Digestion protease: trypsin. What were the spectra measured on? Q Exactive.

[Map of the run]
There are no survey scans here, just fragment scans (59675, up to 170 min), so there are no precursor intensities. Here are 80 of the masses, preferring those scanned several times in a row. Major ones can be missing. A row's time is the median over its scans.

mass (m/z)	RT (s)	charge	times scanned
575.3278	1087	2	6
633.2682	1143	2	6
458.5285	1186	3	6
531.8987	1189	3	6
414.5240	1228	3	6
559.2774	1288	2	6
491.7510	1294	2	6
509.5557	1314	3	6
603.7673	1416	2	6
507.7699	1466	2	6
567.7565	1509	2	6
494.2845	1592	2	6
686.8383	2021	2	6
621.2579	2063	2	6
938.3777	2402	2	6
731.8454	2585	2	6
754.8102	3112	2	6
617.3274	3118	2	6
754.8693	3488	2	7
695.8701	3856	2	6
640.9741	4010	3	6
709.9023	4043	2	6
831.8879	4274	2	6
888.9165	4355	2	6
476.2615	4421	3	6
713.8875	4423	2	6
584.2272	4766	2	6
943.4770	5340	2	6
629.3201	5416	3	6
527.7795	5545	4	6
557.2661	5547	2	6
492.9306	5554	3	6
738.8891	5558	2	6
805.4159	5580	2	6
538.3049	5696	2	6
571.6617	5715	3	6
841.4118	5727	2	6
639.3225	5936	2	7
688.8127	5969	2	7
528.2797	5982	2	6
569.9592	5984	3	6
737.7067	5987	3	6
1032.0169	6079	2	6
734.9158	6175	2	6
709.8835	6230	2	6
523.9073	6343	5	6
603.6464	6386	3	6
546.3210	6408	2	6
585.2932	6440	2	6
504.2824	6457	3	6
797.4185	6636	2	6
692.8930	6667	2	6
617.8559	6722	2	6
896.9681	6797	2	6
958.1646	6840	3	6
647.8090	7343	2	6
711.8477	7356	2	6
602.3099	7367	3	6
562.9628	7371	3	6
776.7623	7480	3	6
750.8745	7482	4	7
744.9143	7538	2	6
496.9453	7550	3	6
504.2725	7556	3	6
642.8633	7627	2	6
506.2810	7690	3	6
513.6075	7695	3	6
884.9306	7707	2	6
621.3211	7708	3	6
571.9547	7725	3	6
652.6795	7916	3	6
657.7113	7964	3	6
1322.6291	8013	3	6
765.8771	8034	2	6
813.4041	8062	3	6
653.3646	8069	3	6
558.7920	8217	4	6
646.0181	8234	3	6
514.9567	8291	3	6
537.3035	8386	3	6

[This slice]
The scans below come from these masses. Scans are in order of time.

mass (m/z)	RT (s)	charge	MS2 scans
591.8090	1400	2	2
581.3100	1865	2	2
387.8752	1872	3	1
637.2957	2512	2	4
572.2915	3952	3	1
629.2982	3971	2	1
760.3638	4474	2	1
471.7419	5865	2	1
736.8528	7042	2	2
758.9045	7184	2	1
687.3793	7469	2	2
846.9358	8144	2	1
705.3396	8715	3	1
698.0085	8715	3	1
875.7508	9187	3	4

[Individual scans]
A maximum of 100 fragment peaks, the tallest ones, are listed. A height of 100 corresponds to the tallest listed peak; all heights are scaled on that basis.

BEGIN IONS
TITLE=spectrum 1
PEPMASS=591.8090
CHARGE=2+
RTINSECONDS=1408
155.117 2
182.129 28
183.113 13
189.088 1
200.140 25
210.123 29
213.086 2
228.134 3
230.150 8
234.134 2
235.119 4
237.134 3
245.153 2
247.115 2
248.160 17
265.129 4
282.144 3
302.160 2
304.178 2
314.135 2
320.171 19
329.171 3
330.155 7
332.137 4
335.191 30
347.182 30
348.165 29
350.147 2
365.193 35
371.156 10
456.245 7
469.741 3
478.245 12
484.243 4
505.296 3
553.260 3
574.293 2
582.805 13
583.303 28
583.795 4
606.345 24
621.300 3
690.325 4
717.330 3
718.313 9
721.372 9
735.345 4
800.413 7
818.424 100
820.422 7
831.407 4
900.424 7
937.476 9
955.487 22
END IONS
Ion assignments: y2 at 248.16 | y3 at 335.19 | y5 at 505.30 | y6 at 606.35 | y7 at 721.37 | y8 at 818.42 | y9 at 955.49 | y9 2+ at 478.25 | b2 at 228.13 | b3 at 365.19 | b7 at 735.35 | y2-H2O at 230.15 | y8-H2O at 800.41 | y9-H2O at 937.48 | b2-H2O at 210.12 | b3-H2O at 347.18 | b3-NH3 at 348.17 | b7-H2O at 717.33 | b7-NH3 at 718.31 | a2 at 200.14 | parent-H2O 2+ at 582.81 | int. ST at 189.09 | int. PD at 213.09 | int. HP at 235.12 | int. VH at 237.13 | int. PDT at 314.14 | int. HPD at 350.15 | int. PDTG at 371.16 | int. PDTGI at 484.24
Rank 1: QVHPDTGISTK
Confidence in the match: 0.99

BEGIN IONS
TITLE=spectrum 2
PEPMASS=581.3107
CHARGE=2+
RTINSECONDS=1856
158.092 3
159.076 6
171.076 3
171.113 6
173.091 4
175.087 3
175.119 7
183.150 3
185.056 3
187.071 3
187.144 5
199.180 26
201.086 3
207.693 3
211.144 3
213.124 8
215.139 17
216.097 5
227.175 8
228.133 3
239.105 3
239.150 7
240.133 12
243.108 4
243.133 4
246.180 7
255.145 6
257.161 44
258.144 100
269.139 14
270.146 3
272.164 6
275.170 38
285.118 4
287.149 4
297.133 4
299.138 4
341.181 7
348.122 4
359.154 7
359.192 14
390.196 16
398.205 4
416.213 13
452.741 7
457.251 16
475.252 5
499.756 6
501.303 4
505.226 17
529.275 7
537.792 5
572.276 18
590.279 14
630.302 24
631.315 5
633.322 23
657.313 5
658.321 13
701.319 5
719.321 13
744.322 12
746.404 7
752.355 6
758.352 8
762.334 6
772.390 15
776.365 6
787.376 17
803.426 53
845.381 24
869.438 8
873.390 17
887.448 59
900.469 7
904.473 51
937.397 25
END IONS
Ion assignments: y2 at 275.17 | y3 at 390.20 | y4 at 505.23 | y5 at 633.32 | y6 at 746.40 | y7 at 803.43 | y8 at 904.47 | y8 2+ at 452.74 | y10 2+ at 537.79 | b3 at 258.14 | b4 at 359.19 | b5 at 416.21 | b9 at 887.45 | y2-H2O at 257.16 | y10-NH3 2+ at 529.28 | b3-H2O at 240.13 | b4-H2O at 341.18 | b5-H2O at 398.21 | b9-H2O at 869.44 | int. TG at 159.08 | int. GL at 171.11 | int. LT-CO at 187.14 | int. LT at 215.14 | int. KDD at 359.15
Rank 1: SGLTGLKDDQK
Confidence in the match: 0.99

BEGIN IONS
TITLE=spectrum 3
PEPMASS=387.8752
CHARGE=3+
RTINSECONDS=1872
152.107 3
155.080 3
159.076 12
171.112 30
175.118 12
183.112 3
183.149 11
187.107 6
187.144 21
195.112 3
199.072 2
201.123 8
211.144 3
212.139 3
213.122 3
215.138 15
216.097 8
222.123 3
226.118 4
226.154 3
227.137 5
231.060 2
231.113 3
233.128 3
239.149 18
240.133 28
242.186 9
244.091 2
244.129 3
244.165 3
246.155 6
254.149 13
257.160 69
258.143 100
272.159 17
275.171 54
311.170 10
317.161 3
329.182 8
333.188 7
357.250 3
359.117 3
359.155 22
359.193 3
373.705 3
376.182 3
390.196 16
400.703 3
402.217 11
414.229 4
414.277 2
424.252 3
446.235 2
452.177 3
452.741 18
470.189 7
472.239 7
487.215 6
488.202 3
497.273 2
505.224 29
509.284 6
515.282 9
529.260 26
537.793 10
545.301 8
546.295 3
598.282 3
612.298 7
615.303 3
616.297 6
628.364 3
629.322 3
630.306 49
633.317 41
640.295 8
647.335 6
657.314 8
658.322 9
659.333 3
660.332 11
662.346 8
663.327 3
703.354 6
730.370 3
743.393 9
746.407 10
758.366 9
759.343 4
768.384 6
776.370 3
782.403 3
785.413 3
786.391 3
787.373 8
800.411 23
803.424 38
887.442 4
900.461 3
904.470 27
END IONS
The same neutral mass as scan 2, at another charge and at about the same time. The peaks in common include scan 2's y3, y4, y5, y6, y7, y8, y8 2+ and y10 2+.
Ion assignments: y2 at 275.17 | y3 at 390.20 | y4 at 505.22 | y5 at 633.32 | y5 2+ at 317.16 | y6 at 746.41 | y6 2+ at 373.71 | y7 at 803.42 | y7 2+ at 402.22 | y8 at 904.47 | y8 2+ at 452.74 | y9 2+ at 509.28 | y10 2+ at 537.79 | b3 at 258.14 | b4 at 359.19 | b9 at 887.44 | y2-H2O at 257.16 | y4-H2O at 487.22 | y4-NH3 at 488.20 | y5-H2O at 615.30 | y5-NH3 at 616.30 | y7-H2O at 785.41 | y7-NH3 at 786.39 | b3-H2O at 240.13 | int. GLT-H2O at 254.15 | int. GLT at 272.16 | int. GLTG at 329.18 | int. DDQ at 359.12 | int. KDD at 359.16 | int. LKDD at 472.24
Rank 1: SGLTGLKDDQK
Confidence in the match: 0.99

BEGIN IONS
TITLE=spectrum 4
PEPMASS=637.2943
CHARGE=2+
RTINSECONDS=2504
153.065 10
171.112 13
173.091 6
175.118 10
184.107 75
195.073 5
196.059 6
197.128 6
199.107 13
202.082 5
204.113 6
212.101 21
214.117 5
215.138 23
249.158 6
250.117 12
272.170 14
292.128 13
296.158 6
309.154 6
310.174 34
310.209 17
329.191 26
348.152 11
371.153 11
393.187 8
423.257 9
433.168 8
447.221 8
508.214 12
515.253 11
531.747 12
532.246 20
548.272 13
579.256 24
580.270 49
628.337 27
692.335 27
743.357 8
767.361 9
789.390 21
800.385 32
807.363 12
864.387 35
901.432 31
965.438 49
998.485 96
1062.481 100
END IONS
Ion assignments: y1 at 175.12 | y3 at 393.19 | y4 at 508.21 | y5 at 579.26 | y6 at 692.34 | y7 at 807.36 | y8 at 864.39 | y9 at 965.44 | y10 at 1062.48 | y10 2+ at 531.75 | y11 2+ at 580.27 | b2 at 212.10 | b3 at 309.15 | y3-CH4SO at 329.19 | y5-CH4SO at 515.25 | y6-CH4SO at 628.34 | y8-CH4SO at 800.39 | y9-CH4SO at 901.43 | y10-CH4SO at 998.49 | y11-CH4SO 2+ at 548.27 | b2-NH3 at 195.07 | b3-NH3 at 292.13 | a2 at 184.11 | int. PT-CO at 171.11 | int. PT at 199.11 | int. PPT at 296.16 | int. PTGD at 371.15
Rank 1: NPPTGDLADM[Oxidation]AR
Confidence in the match: 0.99

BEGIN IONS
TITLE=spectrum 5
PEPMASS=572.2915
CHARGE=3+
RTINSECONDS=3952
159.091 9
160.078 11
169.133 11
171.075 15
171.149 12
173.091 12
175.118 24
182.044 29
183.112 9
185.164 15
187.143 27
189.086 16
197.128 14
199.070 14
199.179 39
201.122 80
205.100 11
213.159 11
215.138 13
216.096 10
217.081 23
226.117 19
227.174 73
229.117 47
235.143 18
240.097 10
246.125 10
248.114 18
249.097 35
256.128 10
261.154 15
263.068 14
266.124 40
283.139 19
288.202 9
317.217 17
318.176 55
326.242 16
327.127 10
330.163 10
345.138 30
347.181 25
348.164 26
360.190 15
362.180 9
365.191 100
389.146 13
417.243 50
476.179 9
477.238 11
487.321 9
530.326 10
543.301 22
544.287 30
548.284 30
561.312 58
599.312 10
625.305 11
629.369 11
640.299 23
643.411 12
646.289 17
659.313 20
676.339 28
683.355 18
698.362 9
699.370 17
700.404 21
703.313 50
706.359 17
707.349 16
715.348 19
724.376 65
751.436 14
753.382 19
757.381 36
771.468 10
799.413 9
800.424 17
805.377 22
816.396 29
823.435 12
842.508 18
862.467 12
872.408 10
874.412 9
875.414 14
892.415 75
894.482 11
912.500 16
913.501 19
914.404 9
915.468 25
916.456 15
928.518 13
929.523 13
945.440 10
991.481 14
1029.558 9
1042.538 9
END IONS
Ion assignments: y2 at 261.15 | y3 at 318.18 | y4 at 417.24 | y5 at 548.28 | y6 at 676.34 | y7 at 805.38 | y8 at 892.42 | y9 at 991.48 | b2 at 266.12 | b3 at 365.19 | b5 at 561.31 | b6 at 724.38 | b7 at 823.44 | y6-NH3 at 659.31 | y6-NH3 2+ at 330.16 | y8-H2O at 874.41 | b2-H2O at 248.11 | b2-NH3 at 249.10 | b3-H2O at 347.18 | b3-NH3 at 348.16 | b5-H2O at 543.30 | b5-NH3 at 544.29 | b6-H2O at 706.36 | b6-NH3 at 707.35 | int. SEQ-H2O at 327.13 | int. SEQ at 345.14 | int. PVY at 360.19 | int. EQM at 389.15 | int. SEQM at 476.18
Rank 1: QHVPVYVSEQMVGNK
Confidence in the match: 0.99

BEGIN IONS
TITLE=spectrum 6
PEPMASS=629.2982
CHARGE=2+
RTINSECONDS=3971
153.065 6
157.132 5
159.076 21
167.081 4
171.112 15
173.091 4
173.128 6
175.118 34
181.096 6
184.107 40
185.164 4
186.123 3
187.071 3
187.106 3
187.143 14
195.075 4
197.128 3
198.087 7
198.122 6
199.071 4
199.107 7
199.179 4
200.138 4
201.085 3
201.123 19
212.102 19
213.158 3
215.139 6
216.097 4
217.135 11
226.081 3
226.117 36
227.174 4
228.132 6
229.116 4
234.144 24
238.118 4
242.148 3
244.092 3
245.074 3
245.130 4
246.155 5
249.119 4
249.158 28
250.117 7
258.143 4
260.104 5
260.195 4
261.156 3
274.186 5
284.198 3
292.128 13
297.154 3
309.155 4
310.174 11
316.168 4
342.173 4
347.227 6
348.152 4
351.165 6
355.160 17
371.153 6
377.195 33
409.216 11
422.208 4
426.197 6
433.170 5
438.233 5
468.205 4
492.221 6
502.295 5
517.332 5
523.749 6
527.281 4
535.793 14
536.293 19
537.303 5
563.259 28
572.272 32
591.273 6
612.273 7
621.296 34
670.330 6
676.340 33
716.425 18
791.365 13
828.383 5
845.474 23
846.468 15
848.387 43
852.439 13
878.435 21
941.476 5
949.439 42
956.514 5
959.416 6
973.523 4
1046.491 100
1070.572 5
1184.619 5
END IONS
Compared with scan 4, the neutral mass is about 15.99 Da lighter. Recurring here: scan 4's b2, b3 and y1. Shifted by that mass: that scan's y3 to 377.20, y4 to 492.22, y5 to 563.26, y6 to 676.34, y7 to 791.37.
Ion assignments: y1 at 175.12 | y2 at 246.16 | y3 at 377.20 | y4 at 492.22 | y5 at 563.26 | y6 at 676.34 | y7 at 791.37 | y8 at 848.39 | y9 at 949.44 | y10 at 1046.49 | y10 2+ at 523.75 | y11 2+ at 572.27 | b2 at 212.10 | b3 at 309.16 | b2-NH3 at 195.08 | b3-NH3 at 292.13 | a2 at 184.11 | int. TG at 159.08 | int. PT-CO at 171.11 | int. PT-H2O at 181.10 | int. AD at 187.07 | int. PT at 199.11 | int. DL-CO at 201.12 | int. DL at 229.12 | int. PTGD at 371.15 | int. PPTGD at 468.21
Rank 1: NPPTGDLADMAR
Confidence in the match: 0.99

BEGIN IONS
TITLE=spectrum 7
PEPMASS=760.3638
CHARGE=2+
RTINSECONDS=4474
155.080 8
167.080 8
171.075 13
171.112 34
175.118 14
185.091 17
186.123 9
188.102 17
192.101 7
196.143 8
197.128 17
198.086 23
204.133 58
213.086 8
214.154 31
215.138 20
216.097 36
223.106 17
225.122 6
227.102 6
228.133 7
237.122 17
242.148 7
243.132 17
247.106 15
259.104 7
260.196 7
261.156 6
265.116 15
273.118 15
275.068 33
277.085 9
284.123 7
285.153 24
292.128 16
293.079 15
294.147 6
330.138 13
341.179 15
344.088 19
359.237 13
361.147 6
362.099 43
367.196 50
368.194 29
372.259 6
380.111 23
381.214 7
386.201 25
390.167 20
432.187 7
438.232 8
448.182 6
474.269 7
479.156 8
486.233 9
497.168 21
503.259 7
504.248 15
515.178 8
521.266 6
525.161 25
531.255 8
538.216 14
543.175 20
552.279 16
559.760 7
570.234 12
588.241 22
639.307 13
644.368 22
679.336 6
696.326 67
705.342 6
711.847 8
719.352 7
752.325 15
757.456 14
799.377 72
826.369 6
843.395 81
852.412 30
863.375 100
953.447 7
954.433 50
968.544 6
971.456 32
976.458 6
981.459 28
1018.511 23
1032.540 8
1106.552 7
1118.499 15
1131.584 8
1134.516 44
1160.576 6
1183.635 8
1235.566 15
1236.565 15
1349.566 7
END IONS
Ion assignments: y2 at 204.13 | y3 at 367.20 | y4 at 438.23 | y5 at 552.28 | y6 at 639.31 | y7 at 696.33 | y8 at 843.40 | y9 at 971.46 | y9 2+ at 486.23 | y10 at 1134.52 | y11 at 1235.57 | b2 at 171.11 | b3 at 285.15 | b4 at 386.20 | y2-H2O at 186.12 | y8-NH3 at 826.37 | y9-H2O at 953.45 | y9-NH3 at 954.43 | b4-H2O at 368.19 | b5-H2O at 531.26 | int. GSN at 259.10 | int. SNA at 273.12 | int. FGS at 292.13 | int. GSNA at 330.14 | y11 isotope at 1236.57
Rank 1: GLNTYQFGSNAYGK
Confidence in the match: 0.99

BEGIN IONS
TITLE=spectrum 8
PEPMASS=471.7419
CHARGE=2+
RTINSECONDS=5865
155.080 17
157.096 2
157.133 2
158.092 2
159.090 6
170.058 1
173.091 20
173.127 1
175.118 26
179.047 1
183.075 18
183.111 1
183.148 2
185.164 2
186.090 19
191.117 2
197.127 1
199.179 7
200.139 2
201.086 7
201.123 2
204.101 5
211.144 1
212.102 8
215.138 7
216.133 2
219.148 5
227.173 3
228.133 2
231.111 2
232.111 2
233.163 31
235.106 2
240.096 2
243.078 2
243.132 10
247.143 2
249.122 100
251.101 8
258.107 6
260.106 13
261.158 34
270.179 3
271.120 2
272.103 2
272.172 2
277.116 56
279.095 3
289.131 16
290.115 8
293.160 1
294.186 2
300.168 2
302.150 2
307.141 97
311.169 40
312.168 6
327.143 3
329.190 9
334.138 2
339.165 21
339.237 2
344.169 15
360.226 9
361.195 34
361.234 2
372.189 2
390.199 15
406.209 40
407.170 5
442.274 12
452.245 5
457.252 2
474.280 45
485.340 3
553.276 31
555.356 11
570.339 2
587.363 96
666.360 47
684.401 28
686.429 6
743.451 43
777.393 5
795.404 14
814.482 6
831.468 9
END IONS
Ion assignments: y3 at 307.14 | y4 at 406.21 | y5 at 553.28 | y6 at 666.36 | y7 at 795.40 | b2 at 277.12 | b3 at 390.20 | y3-H2O at 289.13 | y3-NH3 at 290.12 | y7-H2O at 777.39 | b3-H2O at 372.19 | a2 at 249.12 | int. VCG at 260.11 | int. LFV at 360.23 | int. FVCG at 407.17
Rank 1: FELFVCGK
Confidence in the match: 0.95

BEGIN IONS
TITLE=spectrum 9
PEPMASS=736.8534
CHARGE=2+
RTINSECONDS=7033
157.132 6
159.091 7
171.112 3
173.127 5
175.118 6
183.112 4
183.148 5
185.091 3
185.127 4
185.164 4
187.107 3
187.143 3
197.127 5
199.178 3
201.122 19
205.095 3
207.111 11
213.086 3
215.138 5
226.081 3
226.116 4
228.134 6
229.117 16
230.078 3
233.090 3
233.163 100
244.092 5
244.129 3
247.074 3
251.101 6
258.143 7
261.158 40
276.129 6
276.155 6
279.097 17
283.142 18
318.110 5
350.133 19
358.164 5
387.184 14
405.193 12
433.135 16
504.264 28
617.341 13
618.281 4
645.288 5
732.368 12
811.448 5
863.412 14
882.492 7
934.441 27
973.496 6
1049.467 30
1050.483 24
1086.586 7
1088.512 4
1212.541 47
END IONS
Ion assignments: y2 at 276.16 | y3 at 405.19 | y4 at 504.26 | y5 at 617.34 | y6 at 732.37 | y7 at 863.41 | y8 at 934.44 | y9 at 1049.47 | y10 at 1212.54 | b2 at 261.16 | y2-H2O at 258.14 | y3-H2O at 387.18 | b9-H2O at 1050.48 | a2 at 233.16 | int. DI-CO at 201.12 | int. DI at 229.12 | int. MD at 247.07 | int. YD-CO at 251.10 | int. YD at 279.10 | int. DAM at 318.11 | int. YDA at 350.13 | int. DAMD at 433.14
Rank 1: LFYDAMDIVEEK
Confidence in the match: 0.99

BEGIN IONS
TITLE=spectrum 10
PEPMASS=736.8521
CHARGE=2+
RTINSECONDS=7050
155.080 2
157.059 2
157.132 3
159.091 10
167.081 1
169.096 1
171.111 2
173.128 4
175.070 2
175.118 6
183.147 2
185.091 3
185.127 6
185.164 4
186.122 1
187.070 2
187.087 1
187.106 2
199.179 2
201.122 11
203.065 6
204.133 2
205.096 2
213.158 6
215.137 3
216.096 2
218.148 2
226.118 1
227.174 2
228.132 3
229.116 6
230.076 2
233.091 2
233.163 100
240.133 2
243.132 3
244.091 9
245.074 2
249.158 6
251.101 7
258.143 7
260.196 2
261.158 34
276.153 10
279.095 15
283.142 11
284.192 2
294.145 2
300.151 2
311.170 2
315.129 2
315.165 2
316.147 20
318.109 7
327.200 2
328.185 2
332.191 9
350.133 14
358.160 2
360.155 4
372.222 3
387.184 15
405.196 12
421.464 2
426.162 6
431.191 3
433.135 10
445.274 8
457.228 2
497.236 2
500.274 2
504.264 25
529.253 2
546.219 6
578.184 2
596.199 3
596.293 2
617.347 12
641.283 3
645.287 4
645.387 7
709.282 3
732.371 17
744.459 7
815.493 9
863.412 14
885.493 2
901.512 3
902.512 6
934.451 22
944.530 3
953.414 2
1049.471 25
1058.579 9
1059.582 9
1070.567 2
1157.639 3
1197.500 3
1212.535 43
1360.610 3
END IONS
The same precursor as scan 9 and at about the same time. The peaks in common include scan 9's y3, y4, y5, y6, y7, y8, y9 and y10.
Ion assignments: y2 at 276.15 | y3 at 405.20 | y4 at 504.26 | y5 at 617.35 | y6 at 732.37 | y7 at 863.41 | y8 at 934.45 | y9 at 1049.47 | y10 at 1212.54 | b2 at 261.16 | y2-H2O at 258.14 | y3-H2O at 387.18 | a2 at 233.16 | int. IV-CO at 185.16 | int. DA at 187.07 | int. DI-CO at 201.12 | int. IV at 213.16 | int. DI at 229.12 | int. YD-CO at 251.10 | int. YD at 279.10 | int. DAM at 318.11 | int. DIV at 328.19 | int. YDA at 350.13 | int. VEE at 358.16 | int. MDI at 360.16 | int. FYD at 426.16 | int. AMDI at 431.19 | int. DAMD at 433.14 | int. DIVE at 457.23
Rank 1: LFYDAMDIVEEK
Confidence in the match: 0.99

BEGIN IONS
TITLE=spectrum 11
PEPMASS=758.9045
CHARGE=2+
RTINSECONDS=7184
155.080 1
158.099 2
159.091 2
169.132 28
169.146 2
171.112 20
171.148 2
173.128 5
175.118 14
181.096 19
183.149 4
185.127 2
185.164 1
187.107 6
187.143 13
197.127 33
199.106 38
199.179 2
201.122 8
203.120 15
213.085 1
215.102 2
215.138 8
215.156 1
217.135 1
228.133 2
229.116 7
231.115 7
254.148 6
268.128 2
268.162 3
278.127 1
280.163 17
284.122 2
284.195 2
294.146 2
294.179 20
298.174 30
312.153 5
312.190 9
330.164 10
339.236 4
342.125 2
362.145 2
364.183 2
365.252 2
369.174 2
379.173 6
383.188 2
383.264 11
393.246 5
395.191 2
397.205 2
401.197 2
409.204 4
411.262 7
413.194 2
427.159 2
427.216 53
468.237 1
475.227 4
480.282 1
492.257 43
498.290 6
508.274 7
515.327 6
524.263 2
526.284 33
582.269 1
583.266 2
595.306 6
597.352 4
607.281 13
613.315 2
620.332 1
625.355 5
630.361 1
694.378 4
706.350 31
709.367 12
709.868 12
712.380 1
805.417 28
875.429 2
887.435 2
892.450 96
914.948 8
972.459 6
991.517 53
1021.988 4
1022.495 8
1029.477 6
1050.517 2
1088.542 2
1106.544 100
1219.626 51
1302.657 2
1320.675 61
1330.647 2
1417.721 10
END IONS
Ion assignments: y1 at 175.12 | y2 at 278.13 | y3 at 379.17 | y4 at 492.26 | y5 at 607.28 | y6 at 706.35 | y7 at 805.42 | y8 at 892.45 | y9 at 991.52 | y10 at 1106.54 | y11 at 1219.63 | y12 at 1320.68 | y13 at 1417.72 | y13 2+ at 709.37 | b2 at 197.13 | b3 at 298.17 | b4 at 411.26 | b5 at 526.28 | b6 at 625.36 | b7 at 712.38 | y3-NH3 at 362.15 | y4-NH3 at 475.23 | y8-NH3 at 875.43 | y10-H2O at 1088.54 | y12-H2O at 1302.66 | b3-H2O at 280.16 | b4-H2O at 393.25 | b5-H2O at 508.27 | b7-H2O at 694.38 | a2 at 169.13 | a4 at 383.26 | a5 at 498.29 | a6 at 597.35 | int. PT-CO at 171.11 | int. PT-H2O at 181.10 | int. VS at 187.11 | int. TI-CO at 187.14 | int. PT at 199.11 | int. ID-CO at 201.12 | int. DV at 215.10 | int. TI at 215.14 | int. ID at 229.12 | int. PTI-H2O at 294.18 | int. TID-H2O at 312.15 | int. PTI at 312.19 | int. TID at 330.16 | int. DVSV at 401.20 | int. PTID at 427.22 | int. PTIDVS at 613.32 | y13 2+ isotope at 709.87
Rank 1: VPTIDVSVVDLTCR
Confidence in the match: 0.99

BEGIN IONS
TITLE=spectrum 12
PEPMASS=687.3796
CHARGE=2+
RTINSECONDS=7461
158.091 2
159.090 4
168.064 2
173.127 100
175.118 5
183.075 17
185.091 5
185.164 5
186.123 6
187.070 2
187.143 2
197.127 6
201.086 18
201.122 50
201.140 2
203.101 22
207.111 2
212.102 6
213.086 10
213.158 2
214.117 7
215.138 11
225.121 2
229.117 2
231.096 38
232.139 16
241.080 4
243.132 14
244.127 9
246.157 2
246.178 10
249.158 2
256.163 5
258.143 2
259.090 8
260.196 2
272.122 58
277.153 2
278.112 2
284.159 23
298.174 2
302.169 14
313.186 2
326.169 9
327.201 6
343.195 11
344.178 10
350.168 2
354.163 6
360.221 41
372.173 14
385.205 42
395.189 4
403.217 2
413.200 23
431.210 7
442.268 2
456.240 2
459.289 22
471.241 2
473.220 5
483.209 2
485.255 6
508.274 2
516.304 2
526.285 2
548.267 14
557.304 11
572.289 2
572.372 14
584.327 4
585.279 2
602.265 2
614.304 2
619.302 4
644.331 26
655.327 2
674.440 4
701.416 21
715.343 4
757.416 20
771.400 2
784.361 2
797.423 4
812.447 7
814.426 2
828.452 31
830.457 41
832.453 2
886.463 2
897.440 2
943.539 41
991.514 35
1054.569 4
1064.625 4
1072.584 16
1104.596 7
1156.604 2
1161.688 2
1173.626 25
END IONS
Ion assignments: y2 at 246.18 | y3 at 360.22 | y4 at 459.29 | y5 at 572.37 | y6 at 701.42 | y7 at 830.46 | y8 at 943.54 | y9 at 1072.58 | y10 at 1173.63 | b2 at 201.12 | b3 at 302.17 | b4 at 431.21 | y3-NH3 at 343.20 | y7-H2O at 812.45 | y9-H2O at 1054.57 | y10-NH3 at 1156.60 | b3-H2O at 284.16 | b4-H2O at 413.20 | b5-H2O at 526.29 | b6-H2O at 655.33 | b7-H2O at 784.36 | a2 at 173.13 | a4 at 403.22 | int. LV-CO at 185.16 | int. VN-CO at 186.12 | int. LT-CO at 187.14 | int. LT-H2O at 197.13 | int. TE-CO at 203.10 | int. TE-H2O at 213.09 | int. LV at 213.16 | int. VN at 214.12 | int. LT at 215.14 | int. EL-H2O at 225.12 | int. TE at 231.10 | int. EE-H2O at 241.08 | int. EL at 243.13 | int. EE at 259.09 | int. VNV at 313.19 | int. LTE-H2O at 326.17 | int. LVN at 327.20 | int. LTE at 344.18 | int. ELE-H2O at 354.16 | int. ELE at 372.17 | int. ELVN at 456.24 | int. EELV at 471.24 | int. TELE at 473.22 | int. LEEL at 485.26
Rank 1: SLTELEELVNVK
Confidence in the match: 0.99

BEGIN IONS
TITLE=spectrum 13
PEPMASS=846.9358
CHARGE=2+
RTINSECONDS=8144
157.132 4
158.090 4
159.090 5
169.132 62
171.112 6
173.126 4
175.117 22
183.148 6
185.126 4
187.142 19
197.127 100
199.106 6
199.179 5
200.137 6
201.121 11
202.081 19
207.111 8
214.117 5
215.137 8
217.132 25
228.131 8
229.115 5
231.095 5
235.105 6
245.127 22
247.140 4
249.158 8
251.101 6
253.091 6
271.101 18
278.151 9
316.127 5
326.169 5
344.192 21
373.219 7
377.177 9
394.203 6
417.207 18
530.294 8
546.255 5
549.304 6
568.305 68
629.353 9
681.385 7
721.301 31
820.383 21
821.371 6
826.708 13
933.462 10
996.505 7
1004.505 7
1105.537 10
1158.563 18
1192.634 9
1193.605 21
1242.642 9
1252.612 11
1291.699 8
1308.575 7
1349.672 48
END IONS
Ion assignments: y2 at 278.15 | y6 at 721.30 | y7 at 820.38 | y8 at 933.46 | y9 at 1004.51 | y10 at 1105.54 | y11 at 1252.61 | y12 at 1349.67 | b2 at 197.13 | b3 at 344.19 | a2 at 169.13 | int. PFTA at 417.21 | int. PFTAI at 530.29
Rank 1: PVFPFTAIVGQEEMK
Confidence in the match: 0.99

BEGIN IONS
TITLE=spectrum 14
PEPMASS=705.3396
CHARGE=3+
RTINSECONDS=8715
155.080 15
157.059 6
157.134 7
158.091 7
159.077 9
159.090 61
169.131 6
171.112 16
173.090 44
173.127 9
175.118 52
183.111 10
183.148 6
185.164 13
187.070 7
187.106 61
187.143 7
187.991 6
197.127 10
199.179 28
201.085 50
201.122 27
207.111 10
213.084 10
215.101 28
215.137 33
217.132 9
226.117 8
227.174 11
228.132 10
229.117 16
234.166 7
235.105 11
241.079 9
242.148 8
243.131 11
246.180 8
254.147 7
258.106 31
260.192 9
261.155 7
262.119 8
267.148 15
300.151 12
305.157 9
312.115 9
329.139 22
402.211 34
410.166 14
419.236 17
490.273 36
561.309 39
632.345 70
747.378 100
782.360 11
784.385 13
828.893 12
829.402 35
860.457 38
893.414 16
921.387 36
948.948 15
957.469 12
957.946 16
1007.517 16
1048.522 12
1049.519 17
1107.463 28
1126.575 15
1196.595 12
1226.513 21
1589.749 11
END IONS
Ion assignments: y1 at 175.12 | y3 at 419.24 | y4 at 490.27 | y5 at 561.31 | y6 at 632.35 | y7 at 747.38 | y8 at 860.46 | y9 at 1007.52 | y15 2+ at 893.41 | b2 at 201.09 | b3 at 329.14 | b8 at 921.39 | b9 at 1107.46 | y1-NH3 at 158.09 | y2-NH3 at 305.16 | y3-NH3 at 402.21 | y16-NH3 2+ at 948.95 | b3-NH3 at 312.12 | a2 at 173.09 | int. DA at 187.07 | int. ID-CO at 201.12 | int. EL-CO at 215.14 | int. ID at 229.12 | int. LQ at 242.15 | int. EL at 243.13 | int. EQ at 258.11 | int. FI at 261.16 | int. IDA at 300.15 | imm. W at 159.09
Rank 1: AEQEAELQWFIDAAAPFR with a sodium ion in place of a proton (+21.982 Da) (unlocalised)
Confidence in the match: 0.90

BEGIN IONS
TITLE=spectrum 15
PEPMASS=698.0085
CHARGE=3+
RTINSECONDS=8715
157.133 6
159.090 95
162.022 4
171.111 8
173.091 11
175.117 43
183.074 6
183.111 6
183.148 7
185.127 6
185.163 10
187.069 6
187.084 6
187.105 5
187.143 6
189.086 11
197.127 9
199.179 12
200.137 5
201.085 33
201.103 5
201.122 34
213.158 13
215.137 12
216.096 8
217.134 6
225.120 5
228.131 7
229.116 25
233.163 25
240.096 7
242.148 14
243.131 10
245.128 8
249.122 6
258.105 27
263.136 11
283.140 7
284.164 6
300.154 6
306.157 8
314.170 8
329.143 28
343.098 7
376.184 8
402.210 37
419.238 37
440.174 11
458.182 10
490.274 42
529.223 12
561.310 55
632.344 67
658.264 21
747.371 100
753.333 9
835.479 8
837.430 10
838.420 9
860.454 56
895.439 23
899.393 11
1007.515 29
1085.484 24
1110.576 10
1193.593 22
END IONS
Relative to scan 14, this peptide measures about 21.99 Da lighter. The peaks in common include that scan's y1, y3, y4, y5, y6, y7, y8 and y9. Shifted by that mass: scan 14's b8 to 899.39, b9 to 1085.48.
Ion assignments: y1 at 175.12 | y3 at 419.24 | y4 at 490.27 | y5 at 561.31 | y6 at 632.34 | y7 at 747.37 | y8 at 860.45 | y9 at 1007.52 | y10 at 1193.59 | b2 at 201.09 | b3 at 329.14 | b4 at 458.18 | b5 at 529.22 | b6 at 658.26 | b8 at 899.39 | b9 at 1085.48 | y3-NH3 at 402.21 | b2-H2O at 183.07 | b4-H2O at 440.17 | b7-H2O at 753.33 | a2 at 173.09 | int. DA at 187.07 | int. ID-CO at 201.12 | int. EL-CO at 215.14 | int. PF-CO at 217.13 | int. EL-H2O at 225.12 | int. ID at 229.12 | int. EQ-H2O at 240.10 | int. LQ at 242.15 | int. EL at 243.13 | int. PF at 245.13 | int. EQ at 258.11 | int. IDA at 300.15 | int. AEL at 314.17 | int. FID at 376.18 | imm. W at 159.09
Rank 1: AEQEAELQWFIDAAAPFR
Confidence in the match: 0.99

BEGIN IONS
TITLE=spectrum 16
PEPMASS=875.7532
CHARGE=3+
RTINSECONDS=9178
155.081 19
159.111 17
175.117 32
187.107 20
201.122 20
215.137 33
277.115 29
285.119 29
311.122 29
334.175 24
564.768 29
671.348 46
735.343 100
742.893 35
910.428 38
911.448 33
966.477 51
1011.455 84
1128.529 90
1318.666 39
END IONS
Ion assignments: nothing assigned
Rank 1: unidentified

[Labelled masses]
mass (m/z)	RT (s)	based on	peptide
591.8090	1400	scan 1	QVHPDTGISTK
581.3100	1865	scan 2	SGLTGLKDDQK
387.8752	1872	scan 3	SGLTGLKDDQK
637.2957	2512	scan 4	NPPTGDLADM[Oxidation]AR
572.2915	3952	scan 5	QHVPVYVSEQMVGNK
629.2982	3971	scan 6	NPPTGDLADMAR
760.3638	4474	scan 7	GLNTYQFGSNAYGK
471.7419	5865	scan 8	FELFVCGK
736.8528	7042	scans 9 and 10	LFYDAMDIVEEK
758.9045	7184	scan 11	VPTIDVSVVDLTCR
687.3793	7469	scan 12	SLTELEELVNVK
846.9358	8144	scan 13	PVFPFTAIVGQEEMK
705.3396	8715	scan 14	AEQEAELQWFIDAAAPFR, carrying a sodium ion in place of a proton (+21.982 Da) at an undetermined site
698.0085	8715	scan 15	AEQEAELQWFIDAAAPFR
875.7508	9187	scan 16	unassigned